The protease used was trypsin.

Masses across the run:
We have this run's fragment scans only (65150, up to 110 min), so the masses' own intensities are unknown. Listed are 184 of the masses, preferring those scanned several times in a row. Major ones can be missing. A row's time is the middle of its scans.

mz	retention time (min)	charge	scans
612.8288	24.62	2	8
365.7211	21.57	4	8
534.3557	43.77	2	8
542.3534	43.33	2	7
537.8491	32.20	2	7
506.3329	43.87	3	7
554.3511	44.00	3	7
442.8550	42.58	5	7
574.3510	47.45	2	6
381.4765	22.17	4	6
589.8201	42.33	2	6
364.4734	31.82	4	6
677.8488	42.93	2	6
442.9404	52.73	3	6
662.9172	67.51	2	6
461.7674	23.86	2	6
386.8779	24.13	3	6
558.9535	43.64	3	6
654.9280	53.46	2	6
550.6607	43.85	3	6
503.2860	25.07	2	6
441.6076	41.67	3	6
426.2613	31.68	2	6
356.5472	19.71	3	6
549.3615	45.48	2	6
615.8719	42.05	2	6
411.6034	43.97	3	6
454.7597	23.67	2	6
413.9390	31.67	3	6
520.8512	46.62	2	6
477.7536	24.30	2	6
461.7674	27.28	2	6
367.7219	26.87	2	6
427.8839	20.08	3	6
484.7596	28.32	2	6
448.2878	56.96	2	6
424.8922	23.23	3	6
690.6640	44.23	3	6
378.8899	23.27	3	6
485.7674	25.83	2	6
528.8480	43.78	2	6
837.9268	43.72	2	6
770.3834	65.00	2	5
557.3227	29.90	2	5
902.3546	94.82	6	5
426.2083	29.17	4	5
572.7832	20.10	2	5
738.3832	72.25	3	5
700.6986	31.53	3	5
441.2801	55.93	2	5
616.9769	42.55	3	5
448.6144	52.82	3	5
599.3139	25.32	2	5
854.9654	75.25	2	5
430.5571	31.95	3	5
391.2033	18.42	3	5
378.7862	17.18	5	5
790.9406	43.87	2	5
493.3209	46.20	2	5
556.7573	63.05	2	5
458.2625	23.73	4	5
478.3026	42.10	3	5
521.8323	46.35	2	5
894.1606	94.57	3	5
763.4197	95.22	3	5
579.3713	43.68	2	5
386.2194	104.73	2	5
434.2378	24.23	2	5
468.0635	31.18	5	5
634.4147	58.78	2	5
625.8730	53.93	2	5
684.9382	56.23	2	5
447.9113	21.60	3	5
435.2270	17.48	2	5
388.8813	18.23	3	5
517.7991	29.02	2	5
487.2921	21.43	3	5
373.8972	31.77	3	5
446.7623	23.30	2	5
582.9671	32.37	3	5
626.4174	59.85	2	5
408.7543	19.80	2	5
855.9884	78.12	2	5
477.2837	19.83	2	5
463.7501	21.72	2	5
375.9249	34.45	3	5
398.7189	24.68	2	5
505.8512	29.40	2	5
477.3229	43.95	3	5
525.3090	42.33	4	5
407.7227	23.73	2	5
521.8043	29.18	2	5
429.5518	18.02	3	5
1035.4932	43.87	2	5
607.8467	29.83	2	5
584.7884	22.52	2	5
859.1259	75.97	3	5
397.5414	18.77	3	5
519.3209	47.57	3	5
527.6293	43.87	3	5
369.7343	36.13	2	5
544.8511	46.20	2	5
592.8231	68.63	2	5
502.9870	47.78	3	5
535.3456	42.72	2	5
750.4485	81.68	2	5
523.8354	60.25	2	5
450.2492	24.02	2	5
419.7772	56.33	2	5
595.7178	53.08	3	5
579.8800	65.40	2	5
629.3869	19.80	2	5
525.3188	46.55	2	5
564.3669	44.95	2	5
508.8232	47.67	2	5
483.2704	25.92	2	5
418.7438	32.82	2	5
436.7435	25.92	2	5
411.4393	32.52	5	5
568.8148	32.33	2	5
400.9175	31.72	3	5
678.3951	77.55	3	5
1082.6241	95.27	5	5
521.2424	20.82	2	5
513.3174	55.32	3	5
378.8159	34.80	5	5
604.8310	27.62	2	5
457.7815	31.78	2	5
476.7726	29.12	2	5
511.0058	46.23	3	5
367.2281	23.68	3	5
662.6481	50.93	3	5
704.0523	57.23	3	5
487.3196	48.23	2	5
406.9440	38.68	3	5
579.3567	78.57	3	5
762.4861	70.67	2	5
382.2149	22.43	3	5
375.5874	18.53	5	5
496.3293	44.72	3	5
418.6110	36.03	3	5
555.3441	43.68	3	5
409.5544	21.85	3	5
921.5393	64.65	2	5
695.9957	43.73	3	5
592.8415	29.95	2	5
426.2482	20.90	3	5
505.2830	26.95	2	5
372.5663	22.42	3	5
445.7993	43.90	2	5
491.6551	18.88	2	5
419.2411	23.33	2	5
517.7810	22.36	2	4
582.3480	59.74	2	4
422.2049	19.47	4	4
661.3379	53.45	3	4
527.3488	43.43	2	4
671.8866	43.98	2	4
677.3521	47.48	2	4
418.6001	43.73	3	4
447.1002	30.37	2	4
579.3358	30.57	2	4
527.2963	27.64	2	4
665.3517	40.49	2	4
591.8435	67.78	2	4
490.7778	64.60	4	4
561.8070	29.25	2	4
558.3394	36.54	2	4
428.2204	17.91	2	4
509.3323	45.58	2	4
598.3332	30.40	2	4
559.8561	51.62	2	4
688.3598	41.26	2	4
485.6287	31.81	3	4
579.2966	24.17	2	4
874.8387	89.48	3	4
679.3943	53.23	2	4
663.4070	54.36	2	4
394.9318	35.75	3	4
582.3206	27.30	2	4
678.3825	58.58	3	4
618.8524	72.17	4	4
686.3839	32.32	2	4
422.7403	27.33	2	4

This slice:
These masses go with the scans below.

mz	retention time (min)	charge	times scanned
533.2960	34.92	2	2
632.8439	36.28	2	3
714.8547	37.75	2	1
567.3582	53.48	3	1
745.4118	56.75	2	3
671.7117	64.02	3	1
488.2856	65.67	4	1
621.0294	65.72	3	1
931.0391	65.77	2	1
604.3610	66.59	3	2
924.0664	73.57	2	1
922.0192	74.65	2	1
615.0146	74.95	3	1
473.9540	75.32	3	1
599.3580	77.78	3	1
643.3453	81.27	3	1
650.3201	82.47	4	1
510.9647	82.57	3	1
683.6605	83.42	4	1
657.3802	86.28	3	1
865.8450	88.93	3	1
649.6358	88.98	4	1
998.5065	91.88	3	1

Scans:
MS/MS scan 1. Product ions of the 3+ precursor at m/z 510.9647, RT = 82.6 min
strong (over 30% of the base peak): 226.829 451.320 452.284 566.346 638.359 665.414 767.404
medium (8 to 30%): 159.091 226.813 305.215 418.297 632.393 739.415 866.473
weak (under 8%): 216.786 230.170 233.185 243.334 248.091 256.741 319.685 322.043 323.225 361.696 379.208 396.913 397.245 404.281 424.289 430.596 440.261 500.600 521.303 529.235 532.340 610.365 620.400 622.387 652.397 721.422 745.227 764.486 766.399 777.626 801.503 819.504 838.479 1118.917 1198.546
First choice: [TMTpro]-FWEVVDK[TMTpro]
Posterior probability: 99%
Assignments: 451.32 is y1+ | 566.35 is y2+ | 665.41 is y3+ | 764.49 is y4+ | 452.28 is b1+ | 638.36 is b2+ | 767.40 is b3+ | 866.47 is b4+ | 424.29 is a1+ | 610.37 is a2+ | 739.42 is a3+ | 838.48 is a4+ | 159.09 is immonium W | 305.22 is cleaved tag

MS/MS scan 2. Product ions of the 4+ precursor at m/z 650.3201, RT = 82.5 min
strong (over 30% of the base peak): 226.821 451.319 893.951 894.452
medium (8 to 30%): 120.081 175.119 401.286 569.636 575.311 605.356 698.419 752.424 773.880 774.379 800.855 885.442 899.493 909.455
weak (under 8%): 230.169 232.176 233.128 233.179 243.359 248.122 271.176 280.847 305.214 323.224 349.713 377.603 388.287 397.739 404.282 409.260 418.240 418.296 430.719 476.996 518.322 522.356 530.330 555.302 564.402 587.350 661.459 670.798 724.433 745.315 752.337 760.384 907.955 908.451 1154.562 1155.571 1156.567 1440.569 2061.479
First choice: [TMTpro]-VNSFFVPYYNDDSGSEK[TMTpro] with a sodium ion in place of a proton (+21.982 Da) (unlocalised)
Posterior probability: 90%
Assignments: 451.32 is y1+ | 670.80 is y9++ | 800.86 is y11++ | 404.28 is b1+ | 518.32 is b2+ | 605.36 is b3+ | 752.42 is b4+ | 899.49 is b5+ | 587.35 is b3-H2O+ | 724.43 is a4+ | 120.08 is immonium F | 305.21 is cleaved tag

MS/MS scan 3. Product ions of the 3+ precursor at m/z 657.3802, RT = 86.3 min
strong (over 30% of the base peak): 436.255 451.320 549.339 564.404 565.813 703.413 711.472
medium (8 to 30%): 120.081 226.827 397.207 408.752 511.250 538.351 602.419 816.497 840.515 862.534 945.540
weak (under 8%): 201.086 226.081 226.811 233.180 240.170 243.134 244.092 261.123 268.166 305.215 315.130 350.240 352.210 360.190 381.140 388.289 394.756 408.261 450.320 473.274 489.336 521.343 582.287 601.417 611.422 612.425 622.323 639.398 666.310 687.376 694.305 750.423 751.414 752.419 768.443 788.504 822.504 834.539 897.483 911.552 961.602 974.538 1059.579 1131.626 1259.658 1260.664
First choice: [TMTpro]-MIPGLENAEFLK[TMTpro]
Posterior probability: 99%
Assignments: 451.32 is y1+ | 564.40 is y2+ | 711.47 is y3+ | 840.52 is y4+ | 911.55 is y5+ | 436.26 is b1+ | 549.34 is b2+ | 703.41 is b4+ | 816.50 is b5+ | 945.54 is b6+ | 1059.58 is b7+ | 1259.66 is b9+ | 822.50 is y4-H2O+ | 408.26 is a1+ | 521.34 is a2+ | 788.50 is a5+ | 201.09 is int. AE | 226.08 is int. EN-H2O | 243.13 is int. LE | 244.09 is int. EN | 268.17 is int. IPG | 315.13 is int. ENA | 397.21 is int. PGLE | 511.25 is int. PGLEN | 582.29 is int. PGLENA | 120.08 is immonium F | 305.22 is cleaved tag | 1260.66 is b9+ 13C

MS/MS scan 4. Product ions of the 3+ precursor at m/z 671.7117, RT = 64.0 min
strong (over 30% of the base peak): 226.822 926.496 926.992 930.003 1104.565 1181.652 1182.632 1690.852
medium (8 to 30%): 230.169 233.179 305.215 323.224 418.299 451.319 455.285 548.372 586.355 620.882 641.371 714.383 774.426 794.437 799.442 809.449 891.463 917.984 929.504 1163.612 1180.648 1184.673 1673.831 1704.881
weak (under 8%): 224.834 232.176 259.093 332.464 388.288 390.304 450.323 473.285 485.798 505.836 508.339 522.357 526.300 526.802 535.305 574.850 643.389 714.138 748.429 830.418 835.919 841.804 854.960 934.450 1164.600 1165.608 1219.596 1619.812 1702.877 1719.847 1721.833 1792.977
First choice: [TMTpro]-GK[TMTpro]DLGC[Carbamidomethyl]MGIGLGAR
Posterior probability: 90%
Assignments: 473.29 is y5+ | 643.39 is y7+ | 774.43 is y8+ | 934.45 is y9+ | 1104.57 is y11+ | 1219.60 is y12+ | 455.29 is b3++ | 714.38 is b8++ | 799.44 is b10++ | 305.22 is cleaved tag

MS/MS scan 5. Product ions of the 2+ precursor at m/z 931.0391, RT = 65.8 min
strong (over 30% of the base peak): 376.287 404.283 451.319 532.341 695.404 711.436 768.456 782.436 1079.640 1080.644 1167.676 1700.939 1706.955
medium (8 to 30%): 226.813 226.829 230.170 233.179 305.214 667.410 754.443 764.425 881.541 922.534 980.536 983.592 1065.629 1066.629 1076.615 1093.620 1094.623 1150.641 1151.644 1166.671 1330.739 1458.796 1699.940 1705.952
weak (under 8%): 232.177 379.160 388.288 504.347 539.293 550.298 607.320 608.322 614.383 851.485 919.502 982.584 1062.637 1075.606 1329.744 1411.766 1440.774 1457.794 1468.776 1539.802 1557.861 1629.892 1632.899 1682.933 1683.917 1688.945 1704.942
First choice: [TMTpro]-VQYSPTLGPYK[TMTpro]
Posterior probability: 99%
Assignments: 451.32 is y1+ | 614.38 is y2+ | 711.44 is y3+ | 768.46 is y4+ | 881.54 is y5+ | 982.58 is y6+ | 1079.64 is y7+ | 1166.67 is y8+ | 1329.74 is y9+ | 1457.79 is y10+ | 404.28 is b1+ | 532.34 is b2+ | 695.40 is b3+ | 782.44 is b4+ | 980.54 is b6+ | 1093.62 is b7+ | 1150.64 is b8+ | 1440.77 is y10-NH3+ | 764.43 is b4-H2O+ | 1075.61 is b7-H2O+ | 376.29 is a1+ | 504.35 is a2+ | 667.41 is a3+ | 754.44 is a4+ | 1065.63 is a7+ | 379.16 is int. QYS | 305.21 is cleaved tag | 983.59 is y6+ 13C | 1066.63 is a7+ 13C | 1080.64 is y7+ 13C

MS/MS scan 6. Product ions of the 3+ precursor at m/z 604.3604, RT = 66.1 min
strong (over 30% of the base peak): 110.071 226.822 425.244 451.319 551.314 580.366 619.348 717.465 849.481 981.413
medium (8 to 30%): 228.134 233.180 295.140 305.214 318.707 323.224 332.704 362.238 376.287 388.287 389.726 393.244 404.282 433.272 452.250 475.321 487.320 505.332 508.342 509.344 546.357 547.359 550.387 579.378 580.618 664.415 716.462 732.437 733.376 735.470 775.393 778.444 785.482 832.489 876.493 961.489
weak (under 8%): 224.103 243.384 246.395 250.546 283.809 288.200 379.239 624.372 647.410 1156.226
First choice: [TMTpro]-M[Oxidation]VINALNANVK[TMTpro]
Posterior probability: 99%
Assignments: 451.32 is y1+ | 550.39 is y2+ | 735.47 is y4+ | 452.25 is b1+ | 551.31 is b2+ | 778.44 is b4+ | 849.48 is b5+ | 647.41 is y3-NH3+ | 832.49 is y5-NH3+ | 487.32 is b2-CH4SO+ | 785.48 is b5-CH4SO+ | 305.21 is cleaved tag

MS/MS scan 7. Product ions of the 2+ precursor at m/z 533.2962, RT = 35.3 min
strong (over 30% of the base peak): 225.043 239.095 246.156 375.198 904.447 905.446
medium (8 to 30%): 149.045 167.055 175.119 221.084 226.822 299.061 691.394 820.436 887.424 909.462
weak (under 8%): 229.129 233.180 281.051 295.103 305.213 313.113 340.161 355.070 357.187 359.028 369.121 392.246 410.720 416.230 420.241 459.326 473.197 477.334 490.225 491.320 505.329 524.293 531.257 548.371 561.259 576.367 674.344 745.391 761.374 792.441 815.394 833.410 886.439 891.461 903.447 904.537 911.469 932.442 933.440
First choice: [TMTpro]-SIADQ[Deamidated]AR
Posterior probability: 99%
Assignments: 175.12 is y1+ | 246.16 is y2+ | 375.20 is y3+ | 490.23 is y4+ | 561.26 is y5+ | 674.34 is y6+ | 392.25 is b1+ | 505.33 is b2+ | 576.37 is b3+ | 691.39 is b4+ | 820.44 is b5+ | 229.13 is y2-NH3+ | 357.19 is y3-H2O+ | 473.20 is y4-NH3+ | 477.33 is a2+ | 548.37 is a3+ | 792.44 is a5+ | 524.29 is p-H2O++ | 305.21 is cleaved tag

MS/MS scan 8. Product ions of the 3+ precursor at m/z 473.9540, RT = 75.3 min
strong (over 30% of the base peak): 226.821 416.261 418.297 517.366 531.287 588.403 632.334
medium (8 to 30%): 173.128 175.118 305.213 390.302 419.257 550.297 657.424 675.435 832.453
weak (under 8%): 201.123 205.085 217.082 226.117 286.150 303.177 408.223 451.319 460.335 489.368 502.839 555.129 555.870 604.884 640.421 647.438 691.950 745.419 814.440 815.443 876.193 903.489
First choice: [TMTpro]-IVASLTDLQR
Posterior probability: 99%
Assignments: 175.12 is y1+ | 303.18 is y2+ | 416.26 is y3+ | 531.29 is y4+ | 632.33 is y5+ | 745.42 is y6+ | 832.45 is y7+ | 903.49 is y8+ | 418.30 is b1+ | 517.37 is b2+ | 588.40 is b3+ | 675.44 is b4+ | 286.15 is y2-NH3+ | 814.44 is y7-H2O+ | 657.42 is b4-H2O+ | 390.30 is a1+ | 489.37 is a2+ | 647.44 is a4+ | 173.13 is int. SL-CO | 201.12 is int. SL | 217.08 is int. TD | 305.21 is cleaved tag

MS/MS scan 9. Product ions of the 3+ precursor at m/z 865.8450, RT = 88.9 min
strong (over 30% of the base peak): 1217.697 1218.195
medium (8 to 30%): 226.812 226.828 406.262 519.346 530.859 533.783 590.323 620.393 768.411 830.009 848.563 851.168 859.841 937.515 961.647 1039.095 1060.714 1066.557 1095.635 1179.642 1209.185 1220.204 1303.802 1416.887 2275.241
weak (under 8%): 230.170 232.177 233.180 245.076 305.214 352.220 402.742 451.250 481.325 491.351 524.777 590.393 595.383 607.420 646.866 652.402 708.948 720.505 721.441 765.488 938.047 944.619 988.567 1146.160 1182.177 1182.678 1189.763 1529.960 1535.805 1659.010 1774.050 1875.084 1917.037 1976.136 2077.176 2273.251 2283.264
First choice: [TMTpro]-TITTTDELLNEVIQLK[TMTpro]R
Posterior probability: 99%
Assignments: 607.42 is y2+ | 720.51 is y3+ | 848.56 is y4+ | 961.65 is y5+ | 481.33 is y5++ | 1060.71 is y6+ | 530.86 is y6++ | 1189.76 is y7+ | 595.38 is y7++ | 1303.80 is y8+ | 652.40 is y8++ | 1416.89 is y9+ | 708.95 is y9++ | 1529.96 is y10+ | 765.49 is y10++ | 1659.01 is y11+ | 830.01 is y11++ | 1774.05 is y12+ | 1875.08 is y13+ | 938.05 is y13++ | 1976.14 is y14+ | 988.57 is y14++ | 2077.18 is y15+ | 1039.10 is y15++ | 1095.64 is y16++ | 406.26 is b1+ | 519.35 is b2+ | 620.39 is b3+ | 721.44 is b4+ | 937.52 is b6+ | 1066.56 is b7+ | 1179.64 is b8+ | 1535.81 is b11+ | 590.39 is y2-NH3+ | 944.62 is y5-NH3+ | 491.35 is a2+ | 859.84 is p-H2O+++ | 245.08 is int. DE | 305.21 is cleaved tag

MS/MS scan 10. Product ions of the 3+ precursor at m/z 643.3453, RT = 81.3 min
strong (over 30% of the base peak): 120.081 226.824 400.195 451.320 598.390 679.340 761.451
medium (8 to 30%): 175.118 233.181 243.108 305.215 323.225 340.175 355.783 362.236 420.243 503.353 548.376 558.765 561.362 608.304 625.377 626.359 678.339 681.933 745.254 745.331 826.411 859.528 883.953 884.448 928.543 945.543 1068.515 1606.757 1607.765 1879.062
First choice: [TMTpro]-N[Deamidated]MGAFQNVYFK[TMTpro]
Posterior probability: 99%
Assignments: 451.32 is y1+ | 598.39 is y2+ | 761.45 is y3+ | 420.24 is b1+ | 608.30 is b3+ | 679.34 is b4+ | 826.41 is b5+ | 1068.52 is b7+ | 243.11 is int. QN | 120.08 is immonium F | 305.22 is cleaved tag

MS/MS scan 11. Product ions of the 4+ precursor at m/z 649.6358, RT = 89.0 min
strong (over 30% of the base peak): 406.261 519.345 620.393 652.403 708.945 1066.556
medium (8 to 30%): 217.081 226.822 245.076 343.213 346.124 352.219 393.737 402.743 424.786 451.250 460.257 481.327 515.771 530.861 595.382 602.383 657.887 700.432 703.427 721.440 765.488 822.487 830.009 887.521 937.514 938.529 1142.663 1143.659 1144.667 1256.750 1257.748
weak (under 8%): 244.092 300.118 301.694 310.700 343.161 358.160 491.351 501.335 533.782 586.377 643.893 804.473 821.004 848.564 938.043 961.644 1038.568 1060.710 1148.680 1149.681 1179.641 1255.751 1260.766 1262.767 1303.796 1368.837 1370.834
Same neutral mass as scan 9, at another charge and at about the same time. Recurring here: that scan's y6++, y7++, y8+, y8++, y9++, y10++, y11++ and y13++.
First choice: [TMTpro]-TITTTDELLNEVIQLK[TMTpro]R
Posterior probability: 99%
Assignments: 848.56 is y4+ | 424.79 is y4++ | 961.64 is y5+ | 481.33 is y5++ | 1060.71 is y6+ | 530.86 is y6++ | 595.38 is y7++ | 1303.80 is y8+ | 652.40 is y8++ | 708.95 is y9++ | 765.49 is y10++ | 830.01 is y11++ | 887.52 is y12++ | 938.04 is y13++ | 406.26 is b1+ | 519.35 is b2+ | 620.39 is b3+ | 721.44 is b4+ | 822.49 is b5+ | 937.51 is b6+ | 1066.56 is b7+ | 1179.64 is b8+ | 586.38 is y7-H2O++ | 643.89 is y8-NH3++ | 700.43 is y9-NH3++ | 821.00 is y11-H2O++ | 501.34 is b2-H2O+ | 602.38 is b3-H2O+ | 703.43 is b4-H2O+ | 804.47 is b5-H2O+ | 491.35 is a2+ | 1038.57 is a7+ | 217.08 is int. TD | 244.09 is int. NE | 245.08 is int. DE | 343.16 is int. NEV | 346.12 is int. TDE | 358.16 is int. DEL

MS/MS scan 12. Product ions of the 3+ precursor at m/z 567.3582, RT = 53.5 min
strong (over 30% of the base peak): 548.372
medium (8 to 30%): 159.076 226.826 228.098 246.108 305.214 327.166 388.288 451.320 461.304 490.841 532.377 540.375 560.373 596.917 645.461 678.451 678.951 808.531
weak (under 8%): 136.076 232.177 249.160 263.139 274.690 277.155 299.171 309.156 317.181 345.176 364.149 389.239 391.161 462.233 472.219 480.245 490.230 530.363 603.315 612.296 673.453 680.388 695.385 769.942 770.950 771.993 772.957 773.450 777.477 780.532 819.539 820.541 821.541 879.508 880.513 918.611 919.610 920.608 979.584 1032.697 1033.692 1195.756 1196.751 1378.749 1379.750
First choice: TGSVYIVK[TMTpro]PK[TMTpro]
Posterior probability: 99%
Assignments: 451.32 is y1+ | 548.37 is y2+ | 274.69 is y2++ | 490.84 is y3++ | 540.38 is y4++ | 596.92 is y5++ | 678.45 is y6++ | 159.08 is b2+ | 246.11 is b3+ | 345.18 is b4+ | 530.36 is y2-H2O+ | 228.10 is b3-H2O+ | 327.17 is b4-H2O+ | 490.23 is b5-H2O+ | 603.32 is b6-H2O+ | 317.18 is a4+ | 249.16 is int. YI-CO | 263.14 is int. VY | 277.16 is int. YI | 532.38 is int. VK[TMTpro] | 645.46 is int. IVK[TMTpro] | 136.08 is immonium Y | 305.21 is cleaved tag | 678.95 is y6++ 13C

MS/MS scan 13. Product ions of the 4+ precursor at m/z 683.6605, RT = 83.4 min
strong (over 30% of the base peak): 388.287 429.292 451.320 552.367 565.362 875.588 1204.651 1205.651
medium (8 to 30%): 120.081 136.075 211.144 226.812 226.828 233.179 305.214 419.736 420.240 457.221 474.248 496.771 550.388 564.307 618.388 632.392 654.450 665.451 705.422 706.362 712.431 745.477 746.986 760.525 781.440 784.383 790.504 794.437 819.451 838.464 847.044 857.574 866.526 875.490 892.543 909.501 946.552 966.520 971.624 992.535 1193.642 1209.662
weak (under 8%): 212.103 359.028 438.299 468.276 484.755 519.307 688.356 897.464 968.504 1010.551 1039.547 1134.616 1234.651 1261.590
First choice: LLDNAAADLAAISGQK[TMTpro]PLITK[TMTpro]
Posterior probability: 99%
Assignments: 451.32 is y1+ | 552.37 is y2+ | 665.45 is y3+ | 875.59 is y5+ | 438.30 is y5++ | 654.45 is y6++ | 746.99 is y8++ | 790.50 is y9++ | 847.04 is y10++ | 784.38 is b8+ | 897.46 is b9+ | 968.50 is b10+ | 1039.55 is b11+ | 760.53 is y4-H2O+ | 857.57 is y5-H2O+ | 429.29 is y5-H2O++ | 1134.62 is b12-H2O+ | 618.39 is int. GQK[TMTpro] | 705.42 is int. SGQK[TMTpro] | 305.21 is cleaved tag

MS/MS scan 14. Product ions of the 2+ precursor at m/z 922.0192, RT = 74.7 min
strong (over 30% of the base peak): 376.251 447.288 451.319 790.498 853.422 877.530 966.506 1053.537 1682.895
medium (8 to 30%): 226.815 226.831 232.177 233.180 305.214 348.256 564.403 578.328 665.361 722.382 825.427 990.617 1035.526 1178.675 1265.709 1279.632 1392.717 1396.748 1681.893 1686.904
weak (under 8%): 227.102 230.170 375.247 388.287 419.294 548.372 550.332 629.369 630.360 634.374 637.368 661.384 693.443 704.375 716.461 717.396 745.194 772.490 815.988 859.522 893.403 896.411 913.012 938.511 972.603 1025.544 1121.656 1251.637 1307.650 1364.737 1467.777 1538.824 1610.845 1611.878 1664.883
First choice: [TMTpro]-AAMSGMLSPELK[TMTpro]
Posterior probability: 99%
Assignments: 451.32 is y1+ | 564.40 is y2+ | 693.44 is y3+ | 790.50 is y4+ | 877.53 is y5+ | 990.62 is y6+ | 1121.66 is y7+ | 1178.68 is y8+ | 1265.71 is y9+ | 1396.75 is y10+ | 1467.78 is y11+ | 376.25 is b1+ | 447.29 is b2+ | 578.33 is b3+ | 665.36 is b4+ | 722.38 is b5+ | 853.42 is b6+ | 966.51 is b7+ | 1053.54 is b8+ | 1279.63 is b10+ | 1392.72 is b11+ | 772.49 is y4-H2O+ | 859.52 is y5-H2O+ | 972.60 is y6-H2O+ | 704.38 is b5-H2O+ | 1035.53 is b8-H2O+ | 348.26 is a1+ | 419.29 is a2+ | 550.33 is a3+ | 637.37 is a4+ | 825.43 is a6+ | 938.51 is a7+ | 1025.54 is a8+ | 1251.64 is a10+ | 913.01 is p-H2O++ | 227.10 is int. PE | 305.21 is cleaved tag

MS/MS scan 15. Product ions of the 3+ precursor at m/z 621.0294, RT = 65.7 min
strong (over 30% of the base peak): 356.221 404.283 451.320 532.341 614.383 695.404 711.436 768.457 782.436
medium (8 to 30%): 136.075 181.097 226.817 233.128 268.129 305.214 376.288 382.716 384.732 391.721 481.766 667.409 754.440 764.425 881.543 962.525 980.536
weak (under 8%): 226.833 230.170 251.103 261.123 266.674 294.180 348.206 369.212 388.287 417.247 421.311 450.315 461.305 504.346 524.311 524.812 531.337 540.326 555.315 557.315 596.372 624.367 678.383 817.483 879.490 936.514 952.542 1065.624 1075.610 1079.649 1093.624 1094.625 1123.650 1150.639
The same neutral mass as scan 5, at another charge and at about the same time. Shared peaks include that scan's b7+, b8+, y1+, y2+, y3+, y4+, y5+ and y7+.
First choice: [TMTpro]-VQYSPTLGPYK[TMTpro]
Posterior probability: 99%
Assignments: 451.32 is y1+ | 614.38 is y2+ | 711.44 is y3+ | 356.22 is y3++ | 768.46 is y4+ | 384.73 is y4++ | 881.54 is y5+ | 1079.65 is y7+ | 540.33 is y7++ | 404.28 is b1+ | 532.34 is b2+ | 695.40 is b3+ | 782.44 is b4+ | 879.49 is b5+ | 980.54 is b6+ | 1093.62 is b7+ | 1150.64 is b8+ | 596.37 is y2-H2O+ | 678.38 is b3-NH3+ | 764.43 is b4-H2O+ | 962.53 is b6-H2O+ | 1075.61 is b7-H2O+ | 376.29 is a1+ | 504.35 is a2+ | 667.41 is a3+ | 754.44 is a4+ | 952.54 is a6+ | 1065.62 is a7+ | 233.13 is int. PY-CO | 251.10 is int. YS | 261.12 is int. PY | 369.21 is int. PTLG | 136.08 is immonium Y | 305.21 is cleaved tag | 1094.63 is b7+ 13C

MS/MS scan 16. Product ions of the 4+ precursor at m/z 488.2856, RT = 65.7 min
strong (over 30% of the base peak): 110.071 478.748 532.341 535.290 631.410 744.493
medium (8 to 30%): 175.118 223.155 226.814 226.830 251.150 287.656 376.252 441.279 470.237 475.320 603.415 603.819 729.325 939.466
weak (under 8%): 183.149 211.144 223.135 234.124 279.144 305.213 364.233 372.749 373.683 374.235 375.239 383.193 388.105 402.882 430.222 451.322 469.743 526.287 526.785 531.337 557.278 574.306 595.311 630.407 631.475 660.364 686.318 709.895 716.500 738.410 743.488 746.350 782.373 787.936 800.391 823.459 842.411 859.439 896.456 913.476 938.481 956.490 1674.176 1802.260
First choice: [TMTpro]-AVGVLHLPLGDENRR
Posterior probability: 99%
Assignments: 175.12 is y1+ | 223.14 is y3++ | 574.31 is y4+ | 287.66 is y4++ | 746.35 is y6+ | 373.68 is y6++ | 859.44 is y7+ | 430.22 is y7++ | 956.49 is y8+ | 478.75 is y8++ | 535.29 is y9++ | 603.82 is y10++ | 402.88 is y10+++ | 660.36 is y11++ | 709.90 is y12++ | 738.41 is y13++ | 787.94 is y14++ | 376.25 is b1+ | 475.32 is b2+ | 532.34 is b3+ | 631.41 is b4+ | 744.49 is b5+ | 441.28 is b6++ | 557.28 is y4-NH3+ | 279.14 is y4-NH3++ | 729.33 is y6-NH3+ | 842.41 is y7-NH3+ | 938.48 is y8-H2O+ | 939.47 is y8-NH3+ | 469.74 is y8-H2O++ | 470.24 is y8-NH3++ | 526.29 is y9-H2O++ | 595.31 is y10-NH3++ | 603.42 is a4+ | 716.50 is a5+ | 183.15 is int. LP-CO | 211.14 is int. LP | 223.16 is int. LH-CO | 251.15 is int. LH | 364.23 is int. LHL | 383.19 is int. PLGD | 110.07 is immonium H | 305.21 is cleaved tag | 526.79 is y9-H2O++ 13C

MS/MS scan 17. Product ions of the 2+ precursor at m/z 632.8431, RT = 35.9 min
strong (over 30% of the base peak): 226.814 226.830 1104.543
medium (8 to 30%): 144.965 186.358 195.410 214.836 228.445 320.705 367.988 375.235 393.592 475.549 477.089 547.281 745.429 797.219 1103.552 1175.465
First choice: no confident match

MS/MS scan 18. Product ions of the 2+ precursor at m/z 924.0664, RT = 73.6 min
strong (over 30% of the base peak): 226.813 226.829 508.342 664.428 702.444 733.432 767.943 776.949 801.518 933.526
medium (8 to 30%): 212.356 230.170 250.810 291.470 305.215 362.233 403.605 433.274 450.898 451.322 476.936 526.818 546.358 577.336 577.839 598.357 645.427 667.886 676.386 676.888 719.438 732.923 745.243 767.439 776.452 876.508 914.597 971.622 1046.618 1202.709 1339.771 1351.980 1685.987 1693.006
First choice: [TMTpro]-GAIVGVIGPN[Deamidated]GVGK[TMTpro]
Posterior probability: 98%
Assignments: 451.32 is y1+ | 508.34 is y2+ | 664.43 is y4+ | 876.51 is y6+ | 933.53 is y7+ | 1046.62 is y8+ | 1202.71 is y10+ | 362.23 is b1+ | 433.27 is b2+ | 546.36 is b3+ | 645.43 is b4+ | 702.44 is b5+ | 801.52 is b6+ | 914.60 is b7+ | 971.62 is b8+ | 1339.77 is b12+ | 305.22 is cleaved tag

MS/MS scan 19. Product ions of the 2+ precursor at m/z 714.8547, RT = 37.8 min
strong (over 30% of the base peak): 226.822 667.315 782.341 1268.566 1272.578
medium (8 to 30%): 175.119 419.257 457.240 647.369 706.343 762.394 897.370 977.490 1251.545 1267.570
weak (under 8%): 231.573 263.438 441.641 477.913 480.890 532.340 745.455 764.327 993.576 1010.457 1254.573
First choice: [TMTpro]-NLN[Deamidated]DTNYNR
Posterior probability: 99%
Assignments: 175.12 is y1+ | 667.32 is y5+ | 782.34 is y6+ | 897.37 is y7+ | 1010.46 is y8+ | 419.26 is b1+ | 532.34 is b2+ | 647.37 is b3+ | 762.39 is b4+ | 977.49 is b6+ | 764.33 is y6-H2O+ | 706.34 is p-NH3++

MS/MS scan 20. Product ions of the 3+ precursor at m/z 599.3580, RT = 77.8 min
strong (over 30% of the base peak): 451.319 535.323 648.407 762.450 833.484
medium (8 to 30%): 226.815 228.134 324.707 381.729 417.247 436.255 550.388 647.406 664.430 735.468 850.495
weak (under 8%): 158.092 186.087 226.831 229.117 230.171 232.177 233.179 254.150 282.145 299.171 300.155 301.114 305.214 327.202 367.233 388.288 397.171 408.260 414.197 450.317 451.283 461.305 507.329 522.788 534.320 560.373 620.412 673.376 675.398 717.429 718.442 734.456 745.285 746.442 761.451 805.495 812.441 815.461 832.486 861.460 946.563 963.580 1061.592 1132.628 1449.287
Against scan 6, the neutral mass is about 15.01 Da lighter. The peaks in common include scan 6's y1+, y2+ and y4+.
First choice: [TMTpro]-MVINALN[Deamidated]ANVK[TMTpro]
Posterior probability: 99%
Assignments: 451.32 is y1+ | 550.39 is y2+ | 664.43 is y3+ | 735.47 is y4+ | 850.50 is y5+ | 963.58 is y6+ | 436.26 is b1+ | 535.32 is b2+ | 648.41 is b3+ | 762.45 is b4+ | 833.48 is b5+ | 946.56 is b6+ | 1061.59 is b7+ | 1132.63 is b8+ | 647.41 is y3-NH3+ | 718.44 is y4-NH3+ | 408.26 is a1+ | 507.33 is a2+ | 620.41 is a3+ | 734.46 is a4+ | 805.50 is a5+ | 158.09 is int. NA-CO | 186.09 is int. NA | 228.13 is int. IN | 229.12 is int. LN[Deamidated] | 299.17 is int. INA | 300.16 is int. ALN[Deamidated] | 301.11 is int. N[Deamidated]AN | 327.20 is int. VIN | 414.20 is int. NALN[Deamidated] | 305.21 is cleaved tag

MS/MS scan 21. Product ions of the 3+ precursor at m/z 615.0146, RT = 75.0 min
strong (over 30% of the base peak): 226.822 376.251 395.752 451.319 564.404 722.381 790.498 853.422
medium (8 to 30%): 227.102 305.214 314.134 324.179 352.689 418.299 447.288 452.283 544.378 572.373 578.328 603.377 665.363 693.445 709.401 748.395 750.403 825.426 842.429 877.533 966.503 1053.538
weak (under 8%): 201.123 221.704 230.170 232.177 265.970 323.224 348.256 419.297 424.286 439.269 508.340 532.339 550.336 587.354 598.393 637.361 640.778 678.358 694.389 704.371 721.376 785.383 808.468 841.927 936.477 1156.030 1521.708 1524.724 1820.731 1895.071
The same neutral mass as scan 14, in a different charge state and at about the same time. Shared peaks include scan 14's b6+, b7+, b8+, y1+, y2+, y3+, y4+ and y5+.
First choice: [TMTpro]-AAMSGMLSPELK[TMTpro]
Posterior probability: 99%
Assignments: 451.32 is y1+ | 564.40 is y2+ | 693.45 is y3+ | 790.50 is y4+ | 395.75 is y4++ | 877.53 is y5+ | 439.27 is y5++ | 376.25 is b1+ | 447.29 is b2+ | 578.33 is b3+ | 665.36 is b4+ | 722.38 is b5+ | 853.42 is b6+ | 966.50 is b7+ | 1053.54 is b8+ | 704.37 is b5-H2O+ | 348.26 is a1+ | 419.30 is a2+ | 550.34 is a3+ | 637.36 is a4+ | 694.39 is a5+ | 825.43 is a6+ | 201.12 is int. LS | 227.10 is int. PE | 314.13 is int. SPE | 305.21 is cleaved tag

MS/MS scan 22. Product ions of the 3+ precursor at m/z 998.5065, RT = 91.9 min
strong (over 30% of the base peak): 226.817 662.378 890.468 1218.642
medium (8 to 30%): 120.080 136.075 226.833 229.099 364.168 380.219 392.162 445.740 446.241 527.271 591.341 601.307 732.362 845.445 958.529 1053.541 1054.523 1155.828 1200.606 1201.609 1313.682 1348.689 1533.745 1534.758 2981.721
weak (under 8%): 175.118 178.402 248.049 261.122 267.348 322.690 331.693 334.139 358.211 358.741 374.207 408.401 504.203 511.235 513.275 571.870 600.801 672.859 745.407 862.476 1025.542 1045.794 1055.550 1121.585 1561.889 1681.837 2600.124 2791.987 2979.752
First choice: [TMTpro]-GQTAPMYFLFGEEPYLLNQSVER
Posterior probability: 99%
Assignments: 175.12 is y1+ | 732.36 is y6+ | 845.45 is y7+ | 958.53 is y8+ | 1121.59 is y9+ | 1218.64 is y10+ | 1533.75 is y13+ | 591.34 is b3+ | 662.38 is b4+ | 890.47 is b6+ | 1053.54 is b7+ | 1200.61 is b8+ | 1313.68 is b9+ | 1201.61 is y10-NH3+ | 601.31 is y10-NH3++ | 862.48 is a6+ | 1025.54 is a7+ | 229.10 is int. PM | 261.12 is int. PY | 334.14 is int. FGE | 374.21 is int. PYL | 392.16 is int. PMY | 120.08 is immonium F | 136.08 is immonium Y | 1534.76 is y13+ 13C

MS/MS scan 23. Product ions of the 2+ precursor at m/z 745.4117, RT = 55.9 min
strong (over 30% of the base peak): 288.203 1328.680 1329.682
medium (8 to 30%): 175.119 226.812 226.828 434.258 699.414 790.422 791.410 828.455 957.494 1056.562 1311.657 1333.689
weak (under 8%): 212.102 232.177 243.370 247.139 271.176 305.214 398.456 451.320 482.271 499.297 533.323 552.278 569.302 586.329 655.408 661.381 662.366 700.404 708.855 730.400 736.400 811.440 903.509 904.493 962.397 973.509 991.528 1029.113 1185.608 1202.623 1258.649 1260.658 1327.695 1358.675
First choice: [TMTpro]-EVQ[Deamidated]EISPNLR
Posterior probability: 99%
Assignments: 175.12 is y1+ | 288.20 is y2+ | 499.30 is y4+ | 586.33 is y5+ | 699.41 is y6+ | 828.46 is y7+ | 957.49 is y8+ | 1056.56 is y9+ | 434.26 is b1+ | 533.32 is b2+ | 662.37 is b3+ | 791.41 is b4+ | 904.49 is b5+ | 991.53 is b6+ | 1202.62 is b8+ | 271.18 is y2-NH3+ | 482.27 is y4-NH3+ | 569.30 is y5-NH3+ | 973.51 is b6-H2O+ | 736.40 is p-H2O++ | 305.21 is cleaved tag

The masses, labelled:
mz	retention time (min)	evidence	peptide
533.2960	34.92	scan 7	[TMTpro]-SIADQ[Deamidated]AR
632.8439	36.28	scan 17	unlabelled
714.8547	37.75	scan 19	[TMTpro]-NLN[Deamidated]DTNYNR
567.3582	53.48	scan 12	TGSVYIVK[TMTpro]PK[TMTpro]
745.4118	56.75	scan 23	[TMTpro]-EVQ[Deamidated]EISPNLR
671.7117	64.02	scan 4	[TMTpro]-GK[TMTpro]DLGC[Carbamidomethyl]MGIGLGAR
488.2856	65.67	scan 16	[TMTpro]-AVGVLHLPLGDENRR
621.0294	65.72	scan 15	[TMTpro]-VQYSPTLGPYK[TMTpro]
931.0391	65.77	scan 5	[TMTpro]-VQYSPTLGPYK[TMTpro]
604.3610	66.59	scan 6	[TMTpro]-M[Oxidation]VINALNANVK[TMTpro]
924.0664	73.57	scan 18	[TMTpro]-GAIVGVIGPN[Deamidated]GVGK[TMTpro]
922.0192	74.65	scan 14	[TMTpro]-AAMSGMLSPELK[TMTpro]
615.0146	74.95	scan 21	[TMTpro]-AAMSGMLSPELK[TMTpro]
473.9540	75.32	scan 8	[TMTpro]-IVASLTDLQR
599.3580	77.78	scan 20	[TMTpro]-MVINALN[Deamidated]ANVK[TMTpro]
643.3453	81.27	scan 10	[TMTpro]-N[Deamidated]MGAFQNVYFK[TMTpro]
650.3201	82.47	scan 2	[TMTpro]-VNSFFVPYYNDDSGSEK[TMTpro] with a sodium ion in place of a proton (+21.982 Da) (unlocalised)
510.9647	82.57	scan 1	[TMTpro]-FWEVVDK[TMTpro]
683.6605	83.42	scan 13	LLDNAAADLAAISGQK[TMTpro]PLITK[TMTpro]
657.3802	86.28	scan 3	[TMTpro]-MIPGLENAEFLK[TMTpro]
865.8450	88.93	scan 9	[TMTpro]-TITTTDELLNEVIQLK[TMTpro]R
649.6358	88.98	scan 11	[TMTpro]-TITTTDELLNEVIQLK[TMTpro]R
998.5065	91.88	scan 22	[TMTpro]-GQTAPMYFLFGEEPYLLNQSVER